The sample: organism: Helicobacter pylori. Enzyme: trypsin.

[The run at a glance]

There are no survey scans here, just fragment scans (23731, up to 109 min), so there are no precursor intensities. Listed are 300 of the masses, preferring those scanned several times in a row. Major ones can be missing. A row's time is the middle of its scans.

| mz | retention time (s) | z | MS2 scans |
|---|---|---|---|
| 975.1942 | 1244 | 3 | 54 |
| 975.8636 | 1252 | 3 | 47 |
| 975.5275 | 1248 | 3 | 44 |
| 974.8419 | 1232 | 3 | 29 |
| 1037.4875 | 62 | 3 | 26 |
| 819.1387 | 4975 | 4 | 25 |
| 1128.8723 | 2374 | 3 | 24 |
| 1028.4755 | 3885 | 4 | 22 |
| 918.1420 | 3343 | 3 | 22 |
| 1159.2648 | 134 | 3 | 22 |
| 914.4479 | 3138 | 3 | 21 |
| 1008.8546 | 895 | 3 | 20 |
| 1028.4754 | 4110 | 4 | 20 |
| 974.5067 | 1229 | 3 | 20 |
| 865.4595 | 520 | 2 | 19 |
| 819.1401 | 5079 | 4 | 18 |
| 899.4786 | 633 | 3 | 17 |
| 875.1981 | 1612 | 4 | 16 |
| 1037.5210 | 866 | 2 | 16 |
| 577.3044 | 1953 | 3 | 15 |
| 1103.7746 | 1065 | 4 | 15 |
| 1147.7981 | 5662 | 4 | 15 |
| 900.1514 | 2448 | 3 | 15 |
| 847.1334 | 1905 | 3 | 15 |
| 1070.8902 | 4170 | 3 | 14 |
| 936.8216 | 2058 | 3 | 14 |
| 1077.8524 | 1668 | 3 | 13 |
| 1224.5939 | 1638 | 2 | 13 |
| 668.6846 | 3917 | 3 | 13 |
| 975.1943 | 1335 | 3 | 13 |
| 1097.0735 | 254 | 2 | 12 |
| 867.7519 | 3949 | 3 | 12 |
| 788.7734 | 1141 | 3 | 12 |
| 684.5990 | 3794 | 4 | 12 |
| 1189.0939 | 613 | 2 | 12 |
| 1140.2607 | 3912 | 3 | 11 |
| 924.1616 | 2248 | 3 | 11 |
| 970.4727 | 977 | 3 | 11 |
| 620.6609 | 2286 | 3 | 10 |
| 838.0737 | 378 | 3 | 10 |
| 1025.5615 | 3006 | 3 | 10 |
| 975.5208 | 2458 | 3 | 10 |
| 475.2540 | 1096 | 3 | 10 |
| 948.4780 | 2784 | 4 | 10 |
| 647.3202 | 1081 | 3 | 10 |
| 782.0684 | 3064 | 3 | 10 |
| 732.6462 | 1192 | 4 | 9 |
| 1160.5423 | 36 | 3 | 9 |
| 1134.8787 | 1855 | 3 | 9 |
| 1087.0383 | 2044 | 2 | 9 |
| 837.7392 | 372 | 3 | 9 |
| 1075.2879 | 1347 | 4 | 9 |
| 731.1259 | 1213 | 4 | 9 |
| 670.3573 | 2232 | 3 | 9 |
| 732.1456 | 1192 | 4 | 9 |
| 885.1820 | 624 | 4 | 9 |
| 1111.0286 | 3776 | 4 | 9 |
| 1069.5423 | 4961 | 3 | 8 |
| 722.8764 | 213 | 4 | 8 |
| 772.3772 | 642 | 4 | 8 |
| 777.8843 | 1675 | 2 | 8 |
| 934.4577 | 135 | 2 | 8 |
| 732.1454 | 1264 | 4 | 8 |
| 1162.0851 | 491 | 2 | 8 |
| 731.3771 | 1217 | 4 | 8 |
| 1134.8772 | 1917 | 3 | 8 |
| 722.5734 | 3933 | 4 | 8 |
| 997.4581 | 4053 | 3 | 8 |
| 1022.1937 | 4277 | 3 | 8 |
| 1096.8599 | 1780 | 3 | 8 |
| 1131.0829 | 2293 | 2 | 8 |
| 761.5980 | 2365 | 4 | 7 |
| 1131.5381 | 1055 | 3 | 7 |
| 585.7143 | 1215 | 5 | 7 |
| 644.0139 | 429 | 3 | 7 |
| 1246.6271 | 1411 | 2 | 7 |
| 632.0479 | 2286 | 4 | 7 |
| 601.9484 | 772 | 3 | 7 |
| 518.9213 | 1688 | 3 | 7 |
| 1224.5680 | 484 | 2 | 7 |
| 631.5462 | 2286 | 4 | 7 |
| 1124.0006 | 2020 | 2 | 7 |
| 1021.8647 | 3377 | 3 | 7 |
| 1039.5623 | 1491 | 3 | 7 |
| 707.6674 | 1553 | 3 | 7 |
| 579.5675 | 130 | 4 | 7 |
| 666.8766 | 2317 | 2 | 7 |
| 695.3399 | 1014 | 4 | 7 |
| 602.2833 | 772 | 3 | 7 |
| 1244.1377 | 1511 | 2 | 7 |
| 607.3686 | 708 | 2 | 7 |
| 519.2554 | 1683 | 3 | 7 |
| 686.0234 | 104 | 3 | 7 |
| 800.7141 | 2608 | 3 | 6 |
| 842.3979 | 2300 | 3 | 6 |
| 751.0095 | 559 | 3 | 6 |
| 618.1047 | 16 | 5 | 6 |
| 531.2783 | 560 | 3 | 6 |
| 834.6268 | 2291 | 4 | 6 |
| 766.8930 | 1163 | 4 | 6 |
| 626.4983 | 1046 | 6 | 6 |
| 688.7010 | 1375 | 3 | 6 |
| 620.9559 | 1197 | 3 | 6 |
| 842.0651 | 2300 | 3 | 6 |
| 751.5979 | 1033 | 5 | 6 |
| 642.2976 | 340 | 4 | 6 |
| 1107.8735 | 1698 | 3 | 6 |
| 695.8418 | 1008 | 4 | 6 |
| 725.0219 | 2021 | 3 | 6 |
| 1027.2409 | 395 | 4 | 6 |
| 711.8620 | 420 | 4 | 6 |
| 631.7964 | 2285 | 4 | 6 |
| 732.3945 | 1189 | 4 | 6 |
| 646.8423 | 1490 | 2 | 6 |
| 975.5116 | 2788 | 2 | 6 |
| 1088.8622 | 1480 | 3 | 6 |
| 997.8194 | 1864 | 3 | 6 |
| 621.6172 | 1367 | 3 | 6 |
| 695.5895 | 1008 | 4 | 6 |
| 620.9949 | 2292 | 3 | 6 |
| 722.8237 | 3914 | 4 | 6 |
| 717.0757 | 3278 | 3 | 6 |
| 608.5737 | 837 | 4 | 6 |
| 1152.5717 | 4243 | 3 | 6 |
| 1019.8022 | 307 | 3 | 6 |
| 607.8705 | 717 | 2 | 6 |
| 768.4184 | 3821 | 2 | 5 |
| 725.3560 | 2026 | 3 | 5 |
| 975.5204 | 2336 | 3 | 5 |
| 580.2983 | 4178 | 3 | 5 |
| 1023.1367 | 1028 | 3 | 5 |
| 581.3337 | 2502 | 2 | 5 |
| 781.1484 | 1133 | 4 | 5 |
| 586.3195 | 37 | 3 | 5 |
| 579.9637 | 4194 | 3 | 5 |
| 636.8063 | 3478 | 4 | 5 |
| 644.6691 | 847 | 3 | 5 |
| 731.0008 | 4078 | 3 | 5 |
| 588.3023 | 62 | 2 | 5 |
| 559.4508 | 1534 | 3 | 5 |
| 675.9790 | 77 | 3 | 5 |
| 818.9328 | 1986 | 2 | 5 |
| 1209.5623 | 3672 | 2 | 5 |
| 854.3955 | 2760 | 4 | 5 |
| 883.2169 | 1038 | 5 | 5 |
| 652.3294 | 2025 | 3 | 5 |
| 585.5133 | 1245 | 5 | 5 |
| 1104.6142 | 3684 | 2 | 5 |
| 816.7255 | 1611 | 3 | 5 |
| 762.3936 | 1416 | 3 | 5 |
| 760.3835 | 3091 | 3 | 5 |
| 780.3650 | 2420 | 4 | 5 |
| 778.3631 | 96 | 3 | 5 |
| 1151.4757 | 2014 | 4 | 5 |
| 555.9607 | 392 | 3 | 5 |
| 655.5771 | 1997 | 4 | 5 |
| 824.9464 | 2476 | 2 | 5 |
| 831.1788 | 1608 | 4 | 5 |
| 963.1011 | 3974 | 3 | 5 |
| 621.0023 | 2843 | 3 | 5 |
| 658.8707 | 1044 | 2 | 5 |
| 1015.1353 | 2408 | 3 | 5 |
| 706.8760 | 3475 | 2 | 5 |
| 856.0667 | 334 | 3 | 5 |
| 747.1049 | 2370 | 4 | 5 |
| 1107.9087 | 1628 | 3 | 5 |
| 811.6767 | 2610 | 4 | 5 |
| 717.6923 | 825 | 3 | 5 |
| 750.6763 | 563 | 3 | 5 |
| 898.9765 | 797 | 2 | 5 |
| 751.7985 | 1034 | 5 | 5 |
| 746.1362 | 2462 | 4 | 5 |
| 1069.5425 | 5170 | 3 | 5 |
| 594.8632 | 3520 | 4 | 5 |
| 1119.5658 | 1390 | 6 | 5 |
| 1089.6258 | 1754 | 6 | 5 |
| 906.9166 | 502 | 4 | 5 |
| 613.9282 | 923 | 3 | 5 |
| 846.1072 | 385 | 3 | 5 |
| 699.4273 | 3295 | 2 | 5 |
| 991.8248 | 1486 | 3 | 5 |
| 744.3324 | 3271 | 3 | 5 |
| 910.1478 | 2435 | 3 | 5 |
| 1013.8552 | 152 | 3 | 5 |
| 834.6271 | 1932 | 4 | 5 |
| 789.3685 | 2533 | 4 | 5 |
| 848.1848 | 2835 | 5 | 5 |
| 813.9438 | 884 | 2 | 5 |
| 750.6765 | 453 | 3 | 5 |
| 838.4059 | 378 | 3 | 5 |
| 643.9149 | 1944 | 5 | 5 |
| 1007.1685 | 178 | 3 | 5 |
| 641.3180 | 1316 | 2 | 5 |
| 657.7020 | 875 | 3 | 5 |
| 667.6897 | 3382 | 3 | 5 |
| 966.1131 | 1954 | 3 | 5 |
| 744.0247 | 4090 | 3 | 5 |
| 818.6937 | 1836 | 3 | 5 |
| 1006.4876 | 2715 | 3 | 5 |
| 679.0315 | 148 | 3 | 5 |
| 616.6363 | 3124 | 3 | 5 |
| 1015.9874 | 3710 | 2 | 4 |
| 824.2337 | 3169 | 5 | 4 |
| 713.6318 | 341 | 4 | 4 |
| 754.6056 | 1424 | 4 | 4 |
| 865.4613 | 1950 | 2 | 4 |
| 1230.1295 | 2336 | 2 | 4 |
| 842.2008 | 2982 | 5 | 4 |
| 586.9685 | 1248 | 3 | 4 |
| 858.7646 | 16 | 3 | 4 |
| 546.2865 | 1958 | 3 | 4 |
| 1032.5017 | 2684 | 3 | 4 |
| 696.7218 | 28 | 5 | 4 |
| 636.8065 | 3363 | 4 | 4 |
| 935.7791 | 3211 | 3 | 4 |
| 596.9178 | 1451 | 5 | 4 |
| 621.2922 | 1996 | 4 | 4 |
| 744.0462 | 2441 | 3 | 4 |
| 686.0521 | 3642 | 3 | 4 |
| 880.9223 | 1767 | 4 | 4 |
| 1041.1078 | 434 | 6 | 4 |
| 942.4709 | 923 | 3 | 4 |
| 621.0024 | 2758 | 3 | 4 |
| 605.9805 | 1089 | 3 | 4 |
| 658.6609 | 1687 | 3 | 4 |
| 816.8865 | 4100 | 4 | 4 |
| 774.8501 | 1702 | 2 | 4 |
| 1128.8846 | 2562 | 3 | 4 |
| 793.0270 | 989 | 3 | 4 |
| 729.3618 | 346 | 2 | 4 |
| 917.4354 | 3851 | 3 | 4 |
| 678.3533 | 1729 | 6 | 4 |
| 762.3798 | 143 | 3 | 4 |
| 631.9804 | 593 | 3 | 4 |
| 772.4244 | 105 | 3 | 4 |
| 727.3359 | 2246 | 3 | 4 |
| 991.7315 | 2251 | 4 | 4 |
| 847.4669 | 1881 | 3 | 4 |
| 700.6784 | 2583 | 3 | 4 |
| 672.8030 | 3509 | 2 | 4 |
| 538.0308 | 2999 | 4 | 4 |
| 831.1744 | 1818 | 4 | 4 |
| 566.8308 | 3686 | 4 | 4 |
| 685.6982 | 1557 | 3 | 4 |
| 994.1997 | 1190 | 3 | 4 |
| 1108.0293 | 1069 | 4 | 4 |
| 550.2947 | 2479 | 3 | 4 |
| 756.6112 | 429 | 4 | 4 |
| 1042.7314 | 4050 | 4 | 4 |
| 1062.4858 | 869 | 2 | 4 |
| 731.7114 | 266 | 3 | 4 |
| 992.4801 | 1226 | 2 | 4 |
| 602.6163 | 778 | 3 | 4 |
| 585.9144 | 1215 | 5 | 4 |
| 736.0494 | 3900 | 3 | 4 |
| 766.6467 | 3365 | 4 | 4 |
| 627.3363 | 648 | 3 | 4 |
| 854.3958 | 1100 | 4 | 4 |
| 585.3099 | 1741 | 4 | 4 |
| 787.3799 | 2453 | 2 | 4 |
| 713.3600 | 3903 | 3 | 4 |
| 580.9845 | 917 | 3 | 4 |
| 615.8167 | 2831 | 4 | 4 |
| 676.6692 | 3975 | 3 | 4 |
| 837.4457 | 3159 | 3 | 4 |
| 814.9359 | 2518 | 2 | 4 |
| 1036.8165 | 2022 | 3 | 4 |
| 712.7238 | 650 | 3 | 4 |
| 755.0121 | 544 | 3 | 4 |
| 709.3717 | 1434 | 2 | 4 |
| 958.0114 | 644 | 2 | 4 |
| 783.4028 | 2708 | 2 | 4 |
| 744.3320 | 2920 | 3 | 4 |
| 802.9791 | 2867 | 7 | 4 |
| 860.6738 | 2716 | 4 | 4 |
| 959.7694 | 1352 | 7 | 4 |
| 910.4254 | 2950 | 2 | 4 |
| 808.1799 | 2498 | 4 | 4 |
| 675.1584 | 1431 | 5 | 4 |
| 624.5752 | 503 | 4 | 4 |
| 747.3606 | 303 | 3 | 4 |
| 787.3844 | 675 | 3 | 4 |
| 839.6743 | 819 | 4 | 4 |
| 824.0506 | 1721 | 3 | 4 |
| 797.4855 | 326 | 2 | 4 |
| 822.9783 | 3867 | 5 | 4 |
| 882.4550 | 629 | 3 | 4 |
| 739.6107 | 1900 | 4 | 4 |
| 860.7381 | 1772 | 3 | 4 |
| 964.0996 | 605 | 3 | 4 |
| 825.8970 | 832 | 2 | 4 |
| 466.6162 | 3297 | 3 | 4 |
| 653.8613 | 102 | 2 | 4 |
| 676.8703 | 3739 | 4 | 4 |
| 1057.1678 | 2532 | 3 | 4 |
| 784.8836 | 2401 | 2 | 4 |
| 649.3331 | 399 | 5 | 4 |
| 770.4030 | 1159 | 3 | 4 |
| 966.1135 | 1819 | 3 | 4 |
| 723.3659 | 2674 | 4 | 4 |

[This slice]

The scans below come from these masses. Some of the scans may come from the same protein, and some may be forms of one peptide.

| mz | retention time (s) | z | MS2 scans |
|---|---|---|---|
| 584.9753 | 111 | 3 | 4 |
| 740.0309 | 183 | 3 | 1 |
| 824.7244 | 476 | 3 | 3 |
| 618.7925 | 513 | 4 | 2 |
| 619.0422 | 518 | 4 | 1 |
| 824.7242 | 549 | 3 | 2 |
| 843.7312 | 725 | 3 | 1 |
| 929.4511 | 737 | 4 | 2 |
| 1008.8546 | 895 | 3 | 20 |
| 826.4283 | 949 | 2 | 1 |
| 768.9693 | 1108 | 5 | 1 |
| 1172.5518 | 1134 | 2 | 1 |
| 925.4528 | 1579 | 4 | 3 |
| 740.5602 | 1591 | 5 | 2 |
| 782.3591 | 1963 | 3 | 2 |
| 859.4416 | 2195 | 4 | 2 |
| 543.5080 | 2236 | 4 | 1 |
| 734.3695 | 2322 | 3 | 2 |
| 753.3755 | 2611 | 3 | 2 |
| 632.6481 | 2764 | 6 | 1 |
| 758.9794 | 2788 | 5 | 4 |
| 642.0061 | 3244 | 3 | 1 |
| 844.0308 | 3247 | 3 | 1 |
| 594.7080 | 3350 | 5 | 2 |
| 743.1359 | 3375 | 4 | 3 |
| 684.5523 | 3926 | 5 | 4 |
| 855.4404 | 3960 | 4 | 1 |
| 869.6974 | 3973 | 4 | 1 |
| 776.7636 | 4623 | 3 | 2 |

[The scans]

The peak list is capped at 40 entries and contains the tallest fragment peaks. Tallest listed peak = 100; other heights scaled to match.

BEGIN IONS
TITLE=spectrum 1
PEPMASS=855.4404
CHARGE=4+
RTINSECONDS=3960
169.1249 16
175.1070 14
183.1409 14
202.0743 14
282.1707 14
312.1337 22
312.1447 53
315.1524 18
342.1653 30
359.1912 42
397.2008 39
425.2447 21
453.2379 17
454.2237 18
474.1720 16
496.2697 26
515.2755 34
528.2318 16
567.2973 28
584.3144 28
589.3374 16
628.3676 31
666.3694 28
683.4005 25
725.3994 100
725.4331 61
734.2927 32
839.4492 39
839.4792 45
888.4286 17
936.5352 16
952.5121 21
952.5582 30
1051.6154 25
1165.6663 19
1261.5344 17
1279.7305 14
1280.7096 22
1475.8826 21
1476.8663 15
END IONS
Peak labels:
- b(5)-H2O, 453.2379
- b(5)-NH3, 454.2237
- y(6), 628.3676
- b(7)-NH3, 666.3694
- b(7), 683.4005
- y(7), 725.4331
- y(8), 839.4792
- y(9), 952.5582
- y(10), 1051.6154
- y(12), 1279.7305
Interpretation: GIVSNIVPVADMPYTADGEPIDIVLNPLGVPSR (60%); alternatively something else (40%)

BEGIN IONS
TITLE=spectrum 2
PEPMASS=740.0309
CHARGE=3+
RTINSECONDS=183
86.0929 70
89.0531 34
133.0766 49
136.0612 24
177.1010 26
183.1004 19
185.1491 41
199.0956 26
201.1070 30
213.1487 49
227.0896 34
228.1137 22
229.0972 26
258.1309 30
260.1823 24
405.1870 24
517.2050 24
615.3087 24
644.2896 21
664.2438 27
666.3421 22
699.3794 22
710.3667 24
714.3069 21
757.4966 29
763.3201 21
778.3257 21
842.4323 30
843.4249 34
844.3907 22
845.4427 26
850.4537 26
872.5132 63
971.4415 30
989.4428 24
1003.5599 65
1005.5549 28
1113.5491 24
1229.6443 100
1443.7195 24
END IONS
Peak labels:
- int(TDWN), 517.2050
- y(7), 757.4966
- b(7), 842.4323
- y(8), 872.5132
- y(9), 1003.5599
- y(11), 1229.6443
Interpretation: VLITDWNM(ox)PEMN(deam)GLDLVIK (80%); alternatively something else (20%)

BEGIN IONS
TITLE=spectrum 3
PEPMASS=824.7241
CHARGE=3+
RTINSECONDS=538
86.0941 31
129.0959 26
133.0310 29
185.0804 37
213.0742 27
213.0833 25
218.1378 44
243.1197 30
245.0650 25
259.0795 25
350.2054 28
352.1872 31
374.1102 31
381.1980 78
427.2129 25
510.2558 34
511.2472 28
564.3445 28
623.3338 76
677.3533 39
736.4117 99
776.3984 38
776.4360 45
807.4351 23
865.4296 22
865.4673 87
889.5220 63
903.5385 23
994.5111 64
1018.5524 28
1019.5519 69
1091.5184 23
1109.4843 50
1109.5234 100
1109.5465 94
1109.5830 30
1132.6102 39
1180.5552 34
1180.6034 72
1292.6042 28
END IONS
Peak labels:
- imm. L/I, 86.0941
- b(2), 213.0833
- b(4), 427.2129
- y(4), 510.2558
- y(5), 623.3338
- b(6), 677.3533
- y(6), 736.4117
- b(7), 776.4360
- y(7), 865.4673
- b(8), 889.5220
- y(8), 994.5111
- b(9), 1018.5524
- y(9)-H2O, 1091.5184
- y(9), 1109.5465
- b(10), 1132.6102
- y(10), 1180.5552
Interpretation: DPLTIHVLENC(cam)ADEELLEYAK (99%)

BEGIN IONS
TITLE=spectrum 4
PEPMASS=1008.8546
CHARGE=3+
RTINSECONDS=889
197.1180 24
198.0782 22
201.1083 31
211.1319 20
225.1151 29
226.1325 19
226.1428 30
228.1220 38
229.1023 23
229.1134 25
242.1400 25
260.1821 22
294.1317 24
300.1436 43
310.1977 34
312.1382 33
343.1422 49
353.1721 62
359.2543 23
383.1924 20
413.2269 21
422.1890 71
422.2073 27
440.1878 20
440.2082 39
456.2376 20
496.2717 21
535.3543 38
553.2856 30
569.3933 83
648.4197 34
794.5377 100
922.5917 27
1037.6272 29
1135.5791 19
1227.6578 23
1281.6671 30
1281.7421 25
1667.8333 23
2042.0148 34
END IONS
Peak labels:
- b(3)-H2O, 353.1721
- y(3), 359.2543
- b(4)-H2O, 440.2082
- int(LDIN), 456.2376
- int(PKPIV), 535.3543
- b(5)-H2O, 553.2856
- y(5), 569.3933
- y(7), 794.5377
- y(9), 922.5917
- y(10), 1037.6272
- y(21)^2, 1135.5791
- y(12), 1281.6671
- y(16), 1667.8333
- y(19), 2042.0148
Interpretation: ELQSLALDINIFGDDVDEDGAPKPIVIK (90%)

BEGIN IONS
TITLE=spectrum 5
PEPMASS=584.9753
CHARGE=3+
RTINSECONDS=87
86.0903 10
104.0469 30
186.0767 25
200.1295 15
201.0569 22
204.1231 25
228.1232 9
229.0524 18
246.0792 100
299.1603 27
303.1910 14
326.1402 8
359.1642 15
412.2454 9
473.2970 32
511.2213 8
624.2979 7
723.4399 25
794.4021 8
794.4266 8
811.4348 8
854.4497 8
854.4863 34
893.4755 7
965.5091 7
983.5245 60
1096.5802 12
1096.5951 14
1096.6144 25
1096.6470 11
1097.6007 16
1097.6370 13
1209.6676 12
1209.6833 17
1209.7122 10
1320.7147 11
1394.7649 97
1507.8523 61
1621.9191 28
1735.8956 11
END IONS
Peak labels:
- y(4)-NH3^2, 200.1295
- y(5), 473.2970
- y(7), 723.4399
- y(8), 854.4863
- y(9)-H2O, 965.5091
- y(9), 983.5245
- y(10), 1096.6144
- y(11), 1209.7122
- y(12)-NH3, 1320.7147
- y(13), 1394.7649
- y(14), 1507.8523
- y(15), 1621.9191
Interpretation: MNIGQILEMHLGLVGK (99%)

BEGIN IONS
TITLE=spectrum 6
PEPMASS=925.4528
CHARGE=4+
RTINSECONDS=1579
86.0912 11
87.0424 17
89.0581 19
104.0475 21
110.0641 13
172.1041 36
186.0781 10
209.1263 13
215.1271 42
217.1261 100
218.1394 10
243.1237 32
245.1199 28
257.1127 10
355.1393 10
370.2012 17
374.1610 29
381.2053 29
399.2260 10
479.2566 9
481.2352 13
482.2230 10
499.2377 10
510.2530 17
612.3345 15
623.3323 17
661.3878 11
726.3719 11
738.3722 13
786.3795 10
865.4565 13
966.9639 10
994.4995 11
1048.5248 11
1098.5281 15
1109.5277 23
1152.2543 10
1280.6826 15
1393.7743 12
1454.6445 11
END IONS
Relative to scan 3, the neutral mass is about 1226.63 Da heavier. Recurring here: that scan's y(4), y(5), y(7), y(8) and y(9).
Peak labels:
- y(3), 381.2053
- y(4), 510.2530
- y(5), 623.3323
- y(20)^3, 786.3795
- y(7), 865.4565
- y(16)^2, 966.9639
- y(8), 994.4995
- y(9), 1109.5277
- y(30)^3, 1152.2543
- y(12), 1454.6445
Interpretation: MLEIANAINEKDPLTIHVLENC(cam)ADEELLEYAK (90%)

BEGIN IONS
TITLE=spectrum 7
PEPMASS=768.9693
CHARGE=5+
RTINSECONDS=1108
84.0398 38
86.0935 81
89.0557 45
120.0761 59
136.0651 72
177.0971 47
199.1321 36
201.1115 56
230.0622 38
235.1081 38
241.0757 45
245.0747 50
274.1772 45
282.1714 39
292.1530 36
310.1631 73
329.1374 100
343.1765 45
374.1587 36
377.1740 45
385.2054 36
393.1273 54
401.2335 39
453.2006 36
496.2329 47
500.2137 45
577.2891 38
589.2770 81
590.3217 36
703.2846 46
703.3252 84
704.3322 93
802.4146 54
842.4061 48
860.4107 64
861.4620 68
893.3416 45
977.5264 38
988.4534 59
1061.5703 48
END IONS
Peak labels:
- imm. L/I, 86.0935
- b(2), 245.0747
- y(6), 703.3252
- y(7), 802.4146
- y(8)-NH3, 842.4061
- y(9), 988.4534
Interpretation: EDENTGITSLVVNDYIPSGYKPSLFLEGVNGEEVR (60%); alternatively something else (40%)

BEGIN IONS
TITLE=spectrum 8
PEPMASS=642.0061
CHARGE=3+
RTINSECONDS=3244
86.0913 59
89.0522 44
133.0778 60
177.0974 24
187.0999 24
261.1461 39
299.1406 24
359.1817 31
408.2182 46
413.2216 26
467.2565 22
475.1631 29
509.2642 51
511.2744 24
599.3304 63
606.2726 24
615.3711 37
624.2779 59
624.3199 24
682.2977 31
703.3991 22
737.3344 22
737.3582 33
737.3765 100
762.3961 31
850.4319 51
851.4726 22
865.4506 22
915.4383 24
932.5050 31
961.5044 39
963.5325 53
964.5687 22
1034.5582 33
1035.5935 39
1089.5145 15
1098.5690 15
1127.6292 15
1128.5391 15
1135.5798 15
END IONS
Peak labels:
- y(4), 408.2182
- y(5), 509.2642
- b(6), 599.3304
- y(6)-H2O, 606.2726
- y(6), 624.2779
- y(7), 737.3765
- b(7), 762.3961
- b(9), 961.5044
- y(9), 963.5325
- y(10), 1034.5582
Interpretation: VSDALLYQALLLDTFGGK (90%)

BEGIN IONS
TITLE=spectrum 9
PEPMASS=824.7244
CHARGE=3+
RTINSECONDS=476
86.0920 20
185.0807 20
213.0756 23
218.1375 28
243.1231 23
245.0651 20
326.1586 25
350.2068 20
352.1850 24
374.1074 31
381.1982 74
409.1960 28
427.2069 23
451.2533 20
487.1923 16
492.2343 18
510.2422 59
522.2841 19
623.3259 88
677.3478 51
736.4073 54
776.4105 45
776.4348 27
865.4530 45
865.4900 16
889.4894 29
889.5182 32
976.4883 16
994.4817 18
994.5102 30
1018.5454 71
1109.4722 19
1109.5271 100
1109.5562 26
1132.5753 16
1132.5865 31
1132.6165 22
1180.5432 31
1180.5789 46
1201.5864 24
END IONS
Same precursor as scan 3. Recurring here: that scan's b(7), b(8), b(9), b(10), y(7), y(8), y(9) and y(10).
Peak labels:
- b(5)-H2O, 522.2841
- b(7), 776.4348
- y(7), 865.4530
- b(8), 889.5182
- y(8)-H2O, 976.4883
- y(8), 994.5102
- b(9), 1018.5454
- y(9), 1109.5271
- b(10), 1132.5865
- y(10), 1180.5789
Interpretation: DPLTIHVLENC(cam)ADEELLEYAK (90%)

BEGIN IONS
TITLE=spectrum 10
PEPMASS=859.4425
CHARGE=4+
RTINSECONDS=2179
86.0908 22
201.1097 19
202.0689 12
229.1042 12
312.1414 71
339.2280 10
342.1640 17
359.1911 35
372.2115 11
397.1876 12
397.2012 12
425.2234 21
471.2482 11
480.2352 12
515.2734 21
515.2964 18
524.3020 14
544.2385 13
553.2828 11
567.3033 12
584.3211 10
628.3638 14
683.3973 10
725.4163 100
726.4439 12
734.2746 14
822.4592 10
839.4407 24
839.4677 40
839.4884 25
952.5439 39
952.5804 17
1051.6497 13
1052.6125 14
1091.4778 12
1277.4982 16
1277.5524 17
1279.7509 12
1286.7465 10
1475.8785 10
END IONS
Peak labels:
- b(5), 471.2482
- y(5), 515.2964
- int(PVDIV), 524.3020
- b(6)-NH3, 567.3033
- y(6), 628.3638
- b(7), 683.3973
- y(7), 725.4163
- y(8)-NH3, 822.4592
- y(8), 839.4677
- y(9), 952.5439
- y(12), 1279.7509
- y(14), 1475.8785
Interpretation: GIVSNIVPVADMPYTTDGEPVDIVLNPLGVPSR (50%); alternatively GIVSNIVPVADM(ox)PYTADGEPIDIVLNPLGVPSR (20%); alternatively GIVSNIVPVADM(ox)PYTADGEPVDIILNPLGVPSR (20%)
More than one sequence is compatible with the scan.

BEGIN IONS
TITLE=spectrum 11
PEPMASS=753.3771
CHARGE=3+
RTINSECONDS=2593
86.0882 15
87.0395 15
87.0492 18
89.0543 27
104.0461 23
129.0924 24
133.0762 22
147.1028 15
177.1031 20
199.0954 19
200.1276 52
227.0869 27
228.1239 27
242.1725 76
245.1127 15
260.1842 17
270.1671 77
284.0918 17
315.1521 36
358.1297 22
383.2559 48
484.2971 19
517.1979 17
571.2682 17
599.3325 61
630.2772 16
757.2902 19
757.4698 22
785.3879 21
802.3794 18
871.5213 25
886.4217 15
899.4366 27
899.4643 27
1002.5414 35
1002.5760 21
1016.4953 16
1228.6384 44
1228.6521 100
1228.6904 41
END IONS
Peak labels:
- b(3), 383.2559
- int(TDWN), 517.1979
- b(5), 599.3325
- y(7), 757.4698
- y(8), 871.5213
- b(7), 899.4643
- y(9), 1002.5760
- y(11), 1228.6521
Interpretation: (cam)-VLITDWNMPEMNGLDLVIK (40%); alternatively something else (60%)

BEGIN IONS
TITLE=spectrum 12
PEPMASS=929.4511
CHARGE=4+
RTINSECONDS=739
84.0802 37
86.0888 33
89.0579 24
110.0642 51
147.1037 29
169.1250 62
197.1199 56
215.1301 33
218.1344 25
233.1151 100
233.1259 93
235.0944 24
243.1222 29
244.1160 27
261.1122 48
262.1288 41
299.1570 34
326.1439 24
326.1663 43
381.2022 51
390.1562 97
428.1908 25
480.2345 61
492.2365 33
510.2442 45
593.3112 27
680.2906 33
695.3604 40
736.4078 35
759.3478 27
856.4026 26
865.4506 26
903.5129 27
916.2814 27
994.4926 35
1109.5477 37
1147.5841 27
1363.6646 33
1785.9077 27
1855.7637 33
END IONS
Peak labels:
- imm. K-NH3, 84.0802
- y(4)-H2O, 492.2365
- y(7), 865.4506
- y(8), 994.4926
- y(9), 1109.5477
Interpretation: MLEIANAINEKDPLTIHVLENC(cam)SDEELLEYAK (50%); alternatively M(ox)LEIANAINEKDPLTIHVLENC(cam)ADEELLEYAK (5%); alternatively something else (45%)
More than one sequence is compatible with the scan.

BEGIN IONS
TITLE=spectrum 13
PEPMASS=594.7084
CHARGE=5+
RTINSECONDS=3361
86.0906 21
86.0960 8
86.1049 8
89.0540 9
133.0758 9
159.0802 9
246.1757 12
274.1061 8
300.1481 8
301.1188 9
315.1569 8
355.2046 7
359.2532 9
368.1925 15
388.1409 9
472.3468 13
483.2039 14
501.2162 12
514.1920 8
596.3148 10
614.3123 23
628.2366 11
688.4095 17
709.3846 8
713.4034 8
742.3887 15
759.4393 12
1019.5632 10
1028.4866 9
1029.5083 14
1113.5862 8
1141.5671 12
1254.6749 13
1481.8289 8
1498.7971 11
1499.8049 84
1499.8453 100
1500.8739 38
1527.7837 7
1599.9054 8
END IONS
Peak labels:
- imm. L/I, 86.0960
- y(4), 472.3468
- y(9), 1019.5632
- b(21)^2, 1141.5671
- y(13)-H2O, 1481.8289
- y(13), 1499.8453
Interpretation: GGSITDIIQEGWNVPNRIPYASELLVK (60%); alternatively something else (40%)

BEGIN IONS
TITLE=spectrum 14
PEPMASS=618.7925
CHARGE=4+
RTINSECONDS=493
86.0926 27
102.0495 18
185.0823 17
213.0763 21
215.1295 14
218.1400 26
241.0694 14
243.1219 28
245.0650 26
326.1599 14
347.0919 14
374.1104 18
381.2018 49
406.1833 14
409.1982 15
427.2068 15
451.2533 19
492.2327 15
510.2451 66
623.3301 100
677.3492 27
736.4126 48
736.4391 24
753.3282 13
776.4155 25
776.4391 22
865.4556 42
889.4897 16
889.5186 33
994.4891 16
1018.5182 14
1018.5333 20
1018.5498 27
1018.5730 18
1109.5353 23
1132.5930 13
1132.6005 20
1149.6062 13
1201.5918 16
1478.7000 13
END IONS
Same neutral mass as scan 3, in a different charge state. Recurring here: that scan's b(7), b(8), b(9), b(10), y(5), y(6), y(7) and y(9).
Peak labels:
- y(5), 623.3301
- b(6), 677.3492
- y(6), 736.4126
- b(7), 776.4391
- y(7), 865.4556
- b(8), 889.5186
- b(9), 1018.5498
- y(9), 1109.5353
- b(10), 1132.6005
- b(13), 1478.7000
Interpretation: DPLTIHVLENC(cam)ADEELLEYAK (99%)

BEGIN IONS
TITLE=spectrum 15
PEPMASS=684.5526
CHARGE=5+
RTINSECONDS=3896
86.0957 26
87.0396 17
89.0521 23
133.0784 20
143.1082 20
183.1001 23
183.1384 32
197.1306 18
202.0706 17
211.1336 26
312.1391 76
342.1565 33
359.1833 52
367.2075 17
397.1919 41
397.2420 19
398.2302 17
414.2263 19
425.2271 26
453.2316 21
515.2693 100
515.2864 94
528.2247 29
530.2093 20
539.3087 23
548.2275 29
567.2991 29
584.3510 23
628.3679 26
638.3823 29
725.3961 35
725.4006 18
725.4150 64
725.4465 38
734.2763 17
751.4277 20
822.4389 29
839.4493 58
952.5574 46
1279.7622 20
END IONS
Peak labels:
- imm. L/I, 86.0957
- y(5), 515.2864
- b(6), 584.3510
- y(6), 628.3679
- y(8)-NH3, 822.4389
- y(9), 952.5574
- y(12), 1279.7622
Interpretation: GIVSNIVPVADMPYTADGEPIDIVLNPLGVPSR (30%); alternatively GIVSNIVPVADMPYTADGEPVDIILNPLGVPSR (25%); alternatively something else (45%)
More than one sequence is compatible with the scan.

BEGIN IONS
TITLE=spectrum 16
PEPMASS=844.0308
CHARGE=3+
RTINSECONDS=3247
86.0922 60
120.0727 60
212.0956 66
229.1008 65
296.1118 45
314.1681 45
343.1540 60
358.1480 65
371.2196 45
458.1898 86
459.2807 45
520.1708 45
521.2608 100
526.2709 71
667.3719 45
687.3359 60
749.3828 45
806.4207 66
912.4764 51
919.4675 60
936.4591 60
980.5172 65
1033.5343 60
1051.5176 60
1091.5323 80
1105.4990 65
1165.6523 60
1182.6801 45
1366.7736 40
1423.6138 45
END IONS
Peak labels: none
Interpretation: unassigned

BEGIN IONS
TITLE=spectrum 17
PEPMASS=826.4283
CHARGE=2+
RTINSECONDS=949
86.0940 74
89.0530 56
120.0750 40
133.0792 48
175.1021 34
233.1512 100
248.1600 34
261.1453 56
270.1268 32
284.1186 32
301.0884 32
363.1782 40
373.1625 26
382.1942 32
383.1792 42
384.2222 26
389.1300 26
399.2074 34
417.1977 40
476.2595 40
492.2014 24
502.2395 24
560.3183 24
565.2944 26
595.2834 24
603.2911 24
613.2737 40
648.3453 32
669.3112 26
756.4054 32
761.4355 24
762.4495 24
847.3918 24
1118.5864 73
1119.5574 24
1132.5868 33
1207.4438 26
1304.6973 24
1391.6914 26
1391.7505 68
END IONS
Peak labels:
- imm. L/I, 86.0940
- y(2), 248.1600
- y(6), 648.3453
- y(7), 761.4355
- y(10), 1118.5864
- y(12), 1304.6973
- y(13), 1391.7505
Interpretation: LFSSVN(deam)EIITAIDTK (75%); alternatively something else (25%)

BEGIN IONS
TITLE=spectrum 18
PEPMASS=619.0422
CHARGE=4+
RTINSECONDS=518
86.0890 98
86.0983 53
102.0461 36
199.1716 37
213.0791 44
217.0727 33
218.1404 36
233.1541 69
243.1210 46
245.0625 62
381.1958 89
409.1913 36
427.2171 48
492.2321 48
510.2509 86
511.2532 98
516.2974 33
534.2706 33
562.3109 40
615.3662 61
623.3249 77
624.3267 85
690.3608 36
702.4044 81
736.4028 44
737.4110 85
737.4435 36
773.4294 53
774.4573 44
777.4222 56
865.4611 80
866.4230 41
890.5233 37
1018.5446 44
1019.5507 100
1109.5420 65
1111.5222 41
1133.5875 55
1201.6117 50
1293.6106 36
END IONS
Peak labels: none
Interpretation: no peptide assigned

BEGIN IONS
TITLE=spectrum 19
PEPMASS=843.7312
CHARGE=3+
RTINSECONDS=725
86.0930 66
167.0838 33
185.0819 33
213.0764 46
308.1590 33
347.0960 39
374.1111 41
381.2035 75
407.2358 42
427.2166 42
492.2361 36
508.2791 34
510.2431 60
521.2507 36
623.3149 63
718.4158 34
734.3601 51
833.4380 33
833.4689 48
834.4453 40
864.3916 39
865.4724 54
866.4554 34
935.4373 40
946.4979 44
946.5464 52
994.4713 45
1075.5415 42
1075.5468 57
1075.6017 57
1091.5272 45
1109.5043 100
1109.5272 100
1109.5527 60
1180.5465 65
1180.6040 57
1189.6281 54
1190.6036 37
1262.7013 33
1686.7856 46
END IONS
Peak labels:
- b(3)-H2O, 308.1590
- b(4), 427.2166
- y(4)-H2O, 492.2361
- y(6)-H2O, 718.4158
- b(7), 833.4380
- y(7), 865.4724
- b(8), 946.5464
- y(9)-H2O, 1091.5272
- y(9), 1109.5272
- b(10), 1189.6281
Interpretation: DPLTIH(cam)VLENC(cam)ADEELLEYAK (30%); alternatively (cam)-DPLTIHVLENC(cam)ADEELLEYAK (5%); alternatively something else (65%)
Too few site-determining ions to place the modification firmly.

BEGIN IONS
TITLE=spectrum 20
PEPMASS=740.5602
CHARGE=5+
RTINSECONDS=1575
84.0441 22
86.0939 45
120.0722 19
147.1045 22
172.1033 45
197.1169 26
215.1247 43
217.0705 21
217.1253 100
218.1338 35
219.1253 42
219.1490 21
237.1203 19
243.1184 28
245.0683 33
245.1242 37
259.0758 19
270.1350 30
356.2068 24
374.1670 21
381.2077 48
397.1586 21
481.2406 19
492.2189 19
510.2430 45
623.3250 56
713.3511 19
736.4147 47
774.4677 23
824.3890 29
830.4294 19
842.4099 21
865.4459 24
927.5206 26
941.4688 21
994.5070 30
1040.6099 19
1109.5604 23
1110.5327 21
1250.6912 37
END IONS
Peak labels:
- imm. E-H2O, 84.0441
- imm. L/I, 86.0939
- b(3), 374.1670
- y(3), 381.2077
- y(6), 736.4147
- y(8), 994.5070
Interpretation: MLEIANAINEKDPLTIHVLENC(cam)ADEELLEYAK (60%); alternatively something else (40%)

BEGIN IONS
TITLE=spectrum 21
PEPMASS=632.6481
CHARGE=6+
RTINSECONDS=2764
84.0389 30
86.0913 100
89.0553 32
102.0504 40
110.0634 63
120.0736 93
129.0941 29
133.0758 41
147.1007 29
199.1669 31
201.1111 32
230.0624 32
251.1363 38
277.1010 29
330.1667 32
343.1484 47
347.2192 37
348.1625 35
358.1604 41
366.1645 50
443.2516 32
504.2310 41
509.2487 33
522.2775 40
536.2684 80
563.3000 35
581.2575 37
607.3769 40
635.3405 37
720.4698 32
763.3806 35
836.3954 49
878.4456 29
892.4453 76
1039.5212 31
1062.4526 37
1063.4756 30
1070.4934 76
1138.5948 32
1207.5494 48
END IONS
Peak labels:
- int(ESL), 330.1667
- b(3)-H2O, 348.1625
- y(5), 563.3000
- b(6), 635.3405
- y(8), 836.3954
- b(8), 892.4453
- b(9), 1039.5212
- y(10), 1070.4934
- y(11), 1207.5494
Interpretation: IHDLGVQEFVIINDLALGHDASIIHSFSADSESLK (60%); alternatively something else (40%)

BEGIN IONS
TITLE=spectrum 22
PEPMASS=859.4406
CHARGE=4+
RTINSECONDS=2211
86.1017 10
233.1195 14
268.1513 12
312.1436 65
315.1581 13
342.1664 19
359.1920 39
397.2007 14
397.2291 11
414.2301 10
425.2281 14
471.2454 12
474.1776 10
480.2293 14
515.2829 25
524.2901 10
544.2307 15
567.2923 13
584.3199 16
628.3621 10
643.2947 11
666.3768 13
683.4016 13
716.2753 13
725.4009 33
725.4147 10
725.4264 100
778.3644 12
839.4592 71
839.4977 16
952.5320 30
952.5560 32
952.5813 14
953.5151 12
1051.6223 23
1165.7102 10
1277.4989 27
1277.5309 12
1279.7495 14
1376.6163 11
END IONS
Peak labels:
- int(IVSN), 414.2301
- b(7)-NH3, 666.3768
- b(7), 683.4016
- y(7), 725.4264
- y(8), 839.4592
- y(9), 952.5560
- y(10), 1051.6223
- y(12), 1279.7495
Interpretation: GIVSNIVPVADMPYTTDGEPVDIVLNPLGVPSR (45%); alternatively GIVSNIVPVADM(ox)PYTADGEPIDIVLNPLGVPSR (15%); alternatively something else (40%)
More than one sequence is compatible with the scan.

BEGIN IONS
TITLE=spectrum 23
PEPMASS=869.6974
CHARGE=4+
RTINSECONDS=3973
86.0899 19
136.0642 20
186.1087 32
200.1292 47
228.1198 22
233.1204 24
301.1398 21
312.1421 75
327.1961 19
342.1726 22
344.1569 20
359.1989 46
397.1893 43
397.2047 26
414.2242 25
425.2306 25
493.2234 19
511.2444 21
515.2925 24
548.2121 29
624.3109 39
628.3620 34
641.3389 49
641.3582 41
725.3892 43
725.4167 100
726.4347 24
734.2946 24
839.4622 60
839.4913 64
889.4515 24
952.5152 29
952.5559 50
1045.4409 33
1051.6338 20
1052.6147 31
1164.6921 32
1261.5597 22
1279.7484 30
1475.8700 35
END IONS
Peak labels:
- b(3), 327.1961
- y(3)-NH3, 342.1726
- y(3), 359.1989
- int(GEPI), 397.2047
- b(4), 414.2242
- b(5)-NH3, 511.2444
- y(5), 515.2925
- y(6), 628.3620
- b(6), 641.3582
- y(7), 725.4167
- y(8), 839.4622
- y(9), 952.5559
- y(10), 1051.6338
- y(11), 1164.6921
- y(12), 1279.7484
Interpretation: (cam)-GIVSNIVPVADMPYTADGEPIDIVLNPLGVPSR (30%); alternatively something else (70%)

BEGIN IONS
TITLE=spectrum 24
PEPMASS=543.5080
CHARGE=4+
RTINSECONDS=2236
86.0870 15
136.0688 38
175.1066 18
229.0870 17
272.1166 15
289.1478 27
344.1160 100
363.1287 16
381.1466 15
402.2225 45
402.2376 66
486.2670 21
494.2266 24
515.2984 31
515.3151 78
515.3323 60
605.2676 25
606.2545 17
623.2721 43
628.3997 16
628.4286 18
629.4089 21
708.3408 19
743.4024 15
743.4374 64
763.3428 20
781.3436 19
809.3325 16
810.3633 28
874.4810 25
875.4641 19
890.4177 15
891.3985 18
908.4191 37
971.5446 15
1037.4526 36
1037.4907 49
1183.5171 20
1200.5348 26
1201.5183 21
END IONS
Peak labels:
- b(3), 381.1466
- y(3), 402.2376
- y(8)^2, 486.2670
- b(4), 494.2266
- y(4), 515.3323
- b(5)-H2O, 605.2676
- b(5)-NH3, 606.2545
- b(5), 623.2721
- y(5), 628.3997
- y(6), 743.4374
- y(7), 874.4810
- b(7)-H2O, 890.4177
- b(7)-NH3, 891.3985
- b(7), 908.4191
- y(8), 971.5446
- b(8), 1037.4526
- b(9)-NH3, 1183.5171
- b(9), 1200.5348
Interpretation: ENHLEWVEYPMDILLNR (50%); alternatively ENHLEWVEYPMDILINR (50%)
I/L variants: identical fragment masses.

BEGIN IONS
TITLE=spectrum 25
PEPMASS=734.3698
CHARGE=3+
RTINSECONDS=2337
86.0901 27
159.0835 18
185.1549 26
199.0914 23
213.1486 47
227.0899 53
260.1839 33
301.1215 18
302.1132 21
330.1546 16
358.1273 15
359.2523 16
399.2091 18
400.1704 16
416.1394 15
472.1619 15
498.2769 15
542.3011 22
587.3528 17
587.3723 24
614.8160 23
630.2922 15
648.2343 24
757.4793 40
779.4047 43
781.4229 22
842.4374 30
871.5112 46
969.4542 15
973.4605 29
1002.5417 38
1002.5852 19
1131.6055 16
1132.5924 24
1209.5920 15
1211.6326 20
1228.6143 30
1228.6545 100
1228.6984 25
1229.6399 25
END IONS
Peak labels:
- y(5), 587.3723
- y(7), 757.4793
- b(7), 842.4374
- y(8), 871.5112
- y(10), 1131.6055
- y(11)-NH3, 1211.6326
- y(11), 1228.6545
Interpretation: VLITDWNMPEMNGLDLVIK (90%)

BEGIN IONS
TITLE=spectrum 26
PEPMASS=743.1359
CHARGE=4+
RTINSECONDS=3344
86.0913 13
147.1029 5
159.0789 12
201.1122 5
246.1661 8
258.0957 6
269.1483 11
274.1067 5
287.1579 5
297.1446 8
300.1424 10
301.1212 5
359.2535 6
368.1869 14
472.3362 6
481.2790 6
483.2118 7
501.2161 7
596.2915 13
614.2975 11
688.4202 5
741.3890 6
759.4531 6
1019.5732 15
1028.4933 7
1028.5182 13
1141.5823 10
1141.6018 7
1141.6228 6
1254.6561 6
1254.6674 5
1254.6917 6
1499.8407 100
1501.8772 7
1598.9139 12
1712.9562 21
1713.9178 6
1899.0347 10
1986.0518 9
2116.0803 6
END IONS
Peak labels:
- y(6), 688.4202
- y(7), 759.4531
- y(9), 1019.5732
- b(21)^2, 1141.5823
- y(13), 1499.8407
- y(14), 1598.9139
- y(15), 1712.9562
- y(16), 1899.0347
Interpretation: GGSITDIIQEGWNVPNRIPYASELLVK (90%)

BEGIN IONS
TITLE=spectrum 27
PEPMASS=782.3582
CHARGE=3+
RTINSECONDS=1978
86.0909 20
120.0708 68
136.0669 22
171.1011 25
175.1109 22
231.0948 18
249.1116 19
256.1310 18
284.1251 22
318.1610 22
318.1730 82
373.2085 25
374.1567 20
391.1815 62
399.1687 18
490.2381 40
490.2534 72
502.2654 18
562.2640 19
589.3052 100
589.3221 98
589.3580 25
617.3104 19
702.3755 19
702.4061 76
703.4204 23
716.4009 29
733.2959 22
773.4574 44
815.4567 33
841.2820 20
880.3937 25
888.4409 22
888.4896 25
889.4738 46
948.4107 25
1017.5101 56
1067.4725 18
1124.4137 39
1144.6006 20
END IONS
Peak labels:
- b(3), 318.1730
- y(3)-NH3, 374.1567
- y(4), 490.2534
- y(5), 589.3221
- y(6), 702.4061
- y(7), 773.4574
- y(8), 888.4896
- y(9), 1017.5101
- b(9), 1067.4725
Interpretation: VAFMPWN(deam)GYNFEDAIVVSER (60%); alternatively VAFMPWNGYNFEDAIVVSER via the M+1 peak (15%); alternatively VAFMPWNGYN(deam)FEDAIVVSER (10%); alternatively something else (15%)

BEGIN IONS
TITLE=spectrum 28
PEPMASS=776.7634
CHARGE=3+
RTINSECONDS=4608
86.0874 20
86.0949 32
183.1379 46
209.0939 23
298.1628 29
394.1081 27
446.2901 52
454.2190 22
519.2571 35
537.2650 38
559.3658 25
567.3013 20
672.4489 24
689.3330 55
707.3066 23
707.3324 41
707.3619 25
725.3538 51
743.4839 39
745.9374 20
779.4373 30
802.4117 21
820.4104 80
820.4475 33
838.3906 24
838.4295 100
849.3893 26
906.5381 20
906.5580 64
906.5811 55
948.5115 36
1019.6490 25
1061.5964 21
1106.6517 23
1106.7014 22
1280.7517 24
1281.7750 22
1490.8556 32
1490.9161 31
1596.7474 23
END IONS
Peak labels:
- imm. L/I, 86.0949
- y(4), 446.2901
- b(5)-H2O, 519.2571
- b(5), 537.2650
- y(5), 559.3658
- y(6), 672.4489
- b(7)-H2O, 707.3324
- b(7), 725.3538
- y(7), 743.4839
- y(14)^2, 745.9374
- b(16)-NH3^2, 820.4104
- b(8)-H2O, 820.4475
- b(8), 838.4295
- y(8), 906.5580
- y(9), 1019.6490
- y(10), 1106.7014
- y(12), 1280.7517
- y(14), 1490.8556
Interpretation: AHQSLSTIPLSSSLYAIISVLK (45%); alternatively AHQSLSTIPISSSLYAIISVLK (45%)
I/L variants: identical fragment masses.

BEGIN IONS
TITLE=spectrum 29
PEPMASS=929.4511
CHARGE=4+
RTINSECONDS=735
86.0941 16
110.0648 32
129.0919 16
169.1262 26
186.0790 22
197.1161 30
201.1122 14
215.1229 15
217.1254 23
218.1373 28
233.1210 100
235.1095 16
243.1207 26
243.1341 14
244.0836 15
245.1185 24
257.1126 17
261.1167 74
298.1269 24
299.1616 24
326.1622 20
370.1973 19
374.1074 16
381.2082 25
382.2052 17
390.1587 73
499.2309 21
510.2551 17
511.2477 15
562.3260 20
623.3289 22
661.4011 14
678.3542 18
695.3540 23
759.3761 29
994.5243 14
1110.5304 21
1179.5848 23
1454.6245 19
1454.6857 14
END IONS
Compared with scan 6, the neutral mass is about 15.99 Da heavier. Recurring here: that scan's y(3), y(4), y(5) and y(12).
Peak labels:
- imm. L/I, 86.0941
- b(2)-H2O, 243.1207
- y(3), 381.2082
- b(3), 390.1587
- y(4), 510.2551
- y(5), 623.3289
- b(7), 759.3761
- y(8), 994.5243
- b(21)-NH3^2, 1179.5848
- y(12), 1454.6245
Interpretation: M(ox)LEIANAINEKDPLTIHVLENC(cam)ADEELLEYAK (60%); alternatively something else (40%)

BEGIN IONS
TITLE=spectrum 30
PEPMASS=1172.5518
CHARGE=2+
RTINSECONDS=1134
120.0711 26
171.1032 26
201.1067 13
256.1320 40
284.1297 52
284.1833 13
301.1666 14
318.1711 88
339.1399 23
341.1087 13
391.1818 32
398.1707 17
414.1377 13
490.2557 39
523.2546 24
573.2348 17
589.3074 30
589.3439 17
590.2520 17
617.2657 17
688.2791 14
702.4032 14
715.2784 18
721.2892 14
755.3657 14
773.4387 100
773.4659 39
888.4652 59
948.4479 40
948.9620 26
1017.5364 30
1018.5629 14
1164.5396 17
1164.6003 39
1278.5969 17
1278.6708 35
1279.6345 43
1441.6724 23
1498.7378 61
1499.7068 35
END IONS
Peak labels:
- b(3), 318.1711
- y(3), 391.1818
- y(4), 490.2557
- y(6), 702.4032
- y(7), 773.4387
- y(8), 888.4652
- y(16)^2, 948.4479
- y(10), 1164.6003
- y(11), 1278.5969
- y(12), 1441.6724
Interpretation: VAFMPWNGYNFEDAIVVSER (90%)

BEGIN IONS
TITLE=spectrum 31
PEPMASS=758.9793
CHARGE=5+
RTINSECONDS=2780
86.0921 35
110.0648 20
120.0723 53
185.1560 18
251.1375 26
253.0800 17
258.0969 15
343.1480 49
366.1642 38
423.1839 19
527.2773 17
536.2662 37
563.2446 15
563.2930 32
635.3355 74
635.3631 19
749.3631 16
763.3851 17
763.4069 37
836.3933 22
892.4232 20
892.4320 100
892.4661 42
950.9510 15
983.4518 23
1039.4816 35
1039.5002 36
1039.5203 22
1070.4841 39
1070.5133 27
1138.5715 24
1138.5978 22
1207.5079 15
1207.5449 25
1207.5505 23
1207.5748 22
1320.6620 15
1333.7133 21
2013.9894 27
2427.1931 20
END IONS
Peak labels:
- y(5), 563.2930
- b(6), 635.3631
- y(7), 749.3631
- b(7), 763.4069
- y(8), 836.3933
- b(8), 892.4661
- y(18)^2, 950.9510
- y(9), 983.4518
- b(9), 1039.5203
- y(10), 1070.5133
- b(10), 1138.5978
- y(11), 1207.5505
- y(12), 1320.6620
- y(19), 2013.9894
- y(23), 2427.1931
Interpretation: IHDLGVQEFVIINDLALGHDASIIHSFSADSESLK (90%)

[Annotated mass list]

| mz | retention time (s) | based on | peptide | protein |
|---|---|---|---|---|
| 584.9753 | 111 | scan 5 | MNIGQILEMHLGLVGK | rpoBC |
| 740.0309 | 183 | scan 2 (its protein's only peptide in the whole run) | VLITDWNM(ox)PEMN(deam)GLDLVIK (uncertain) | Response regulator (A0A0J8HCK5), if the peptide is right (rests on one peptide) |
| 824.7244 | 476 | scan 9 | DPLTIHVLENC(cam)ADEELLEYAK | a variant or close relative of rpoBC |
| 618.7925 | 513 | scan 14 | DPLTIHVLENC(cam)ADEELLEYAK | a variant or close relative of rpoBC |
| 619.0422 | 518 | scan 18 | unassigned | - |
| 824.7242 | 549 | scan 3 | DPLTIHVLENC(cam)ADEELLEYAK | a variant or close relative of rpoBC |
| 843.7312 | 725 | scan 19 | DPLTIH(cam)VLENC(cam)ADEELLEYAK (only a guess) | a variant or close relative of rpoBC, if the peptide is right |
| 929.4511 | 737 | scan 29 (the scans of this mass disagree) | M(ox)LEIANAINEKDPLTIHVLENC(cam)ADEELLEYAK (uncertain) | a variant or close relative of rpoBC, if the peptide is right |
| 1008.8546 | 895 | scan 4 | ELQSLALDINIFGDDVDEDGAPKPIVIK | rpoBC |
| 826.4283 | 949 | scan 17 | LFSSVN(deam)EIITAIDTK (uncertain) | rpoBC, if the peptide is right |
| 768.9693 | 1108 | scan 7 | EDENTGITSLVVNDYIPSGYKPSLFLEGVNGEEVR (uncertain) | a variant or close relative of rpoBC, if the peptide is right |
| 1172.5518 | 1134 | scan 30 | VAFMPWNGYNFEDAIVVSER | a variant or close relative of rpoBC |
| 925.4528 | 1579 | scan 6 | MLEIANAINEKDPLTIHVLENC(cam)ADEELLEYAK | a variant or close relative of rpoBC |
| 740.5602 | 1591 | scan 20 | MLEIANAINEKDPLTIHVLENC(cam)ADEELLEYAK (uncertain) | a variant or close relative of rpoBC, if the peptide is right |
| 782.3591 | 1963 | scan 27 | VAFMPWN(deam)GYNFEDAIVVSER (modification uncertain) | a variant or close relative of rpoBC |
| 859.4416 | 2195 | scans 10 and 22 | GIVSNIVPVADMPYTTDGEPVDIVLNPLGVPSR (uncertain) | a variant or close relative of rpoBC, if the peptide is right |
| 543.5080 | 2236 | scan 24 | ENHLEWVEYPMDILLNR (I or L uncertain) | rpoBC |
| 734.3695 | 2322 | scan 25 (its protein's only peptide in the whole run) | VLITDWNMPEMNGLDLVIK | Response regulator (A0A0J8HCK5) (rests on one peptide) |
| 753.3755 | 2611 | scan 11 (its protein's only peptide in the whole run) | (cam)-VLITDWNMPEMNGLDLVIK (only a guess) | Response regulator (A0A0J8HCK5), if the peptide is right (rests on one peptide) |
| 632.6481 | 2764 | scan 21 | IHDLGVQEFVIINDLALGHDASIIHSFSADSESLK (uncertain) | a variant or close relative of rpoBC, if the peptide is right |
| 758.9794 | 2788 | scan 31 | IHDLGVQEFVIINDLALGHDASIIHSFSADSESLK | a variant or close relative of rpoBC |
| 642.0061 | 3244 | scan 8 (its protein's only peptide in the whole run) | VSDALLYQALLLDTFGGK | Outer membrane protein (A0AAE5NZP2) (rests on one peptide) |
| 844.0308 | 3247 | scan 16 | unassigned | - |
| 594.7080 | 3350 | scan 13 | GGSITDIIQEGWNVPNRIPYASELLVK (uncertain) | a variant or close relative of rpoBC, if the peptide is right |
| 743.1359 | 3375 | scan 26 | GGSITDIIQEGWNVPNRIPYASELLVK | a variant or close relative of rpoBC |
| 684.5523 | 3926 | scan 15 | GIVSNIVPVADMPYTADGEPIDIVLNPLGVPSR (only a guess) | a variant or close relative of rpoBC, if the peptide is right |
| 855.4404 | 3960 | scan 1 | GIVSNIVPVADMPYTADGEPIDIVLNPLGVPSR (uncertain) | a variant or close relative of rpoBC, if the peptide is right |
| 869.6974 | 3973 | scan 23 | (cam)-GIVSNIVPVADMPYTADGEPIDIVLNPLGVPSR (only a guess) | a variant or close relative of rpoBC, if the peptide is right |
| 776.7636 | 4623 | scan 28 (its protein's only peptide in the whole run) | AHQSLSTIPLSSSLYAIISVLK (I or L uncertain) | a variant or close relative of 50S ribosomal protein L22 (A0A377RSZ9) (rests on one peptide) |

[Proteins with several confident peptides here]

- Scans 3, 4, 5, 6, 9, 14, 24, 26, 27, 30 and 31: 8 peptides of Bifunctional DNA-directed RNA polymerase subunit beta-beta' (rpoBC, O25806) or of its close relatives. Scans 1, 7, 10, 13, 15, 17, 19, 20, 21, 22, 23 and 29 may belong here too.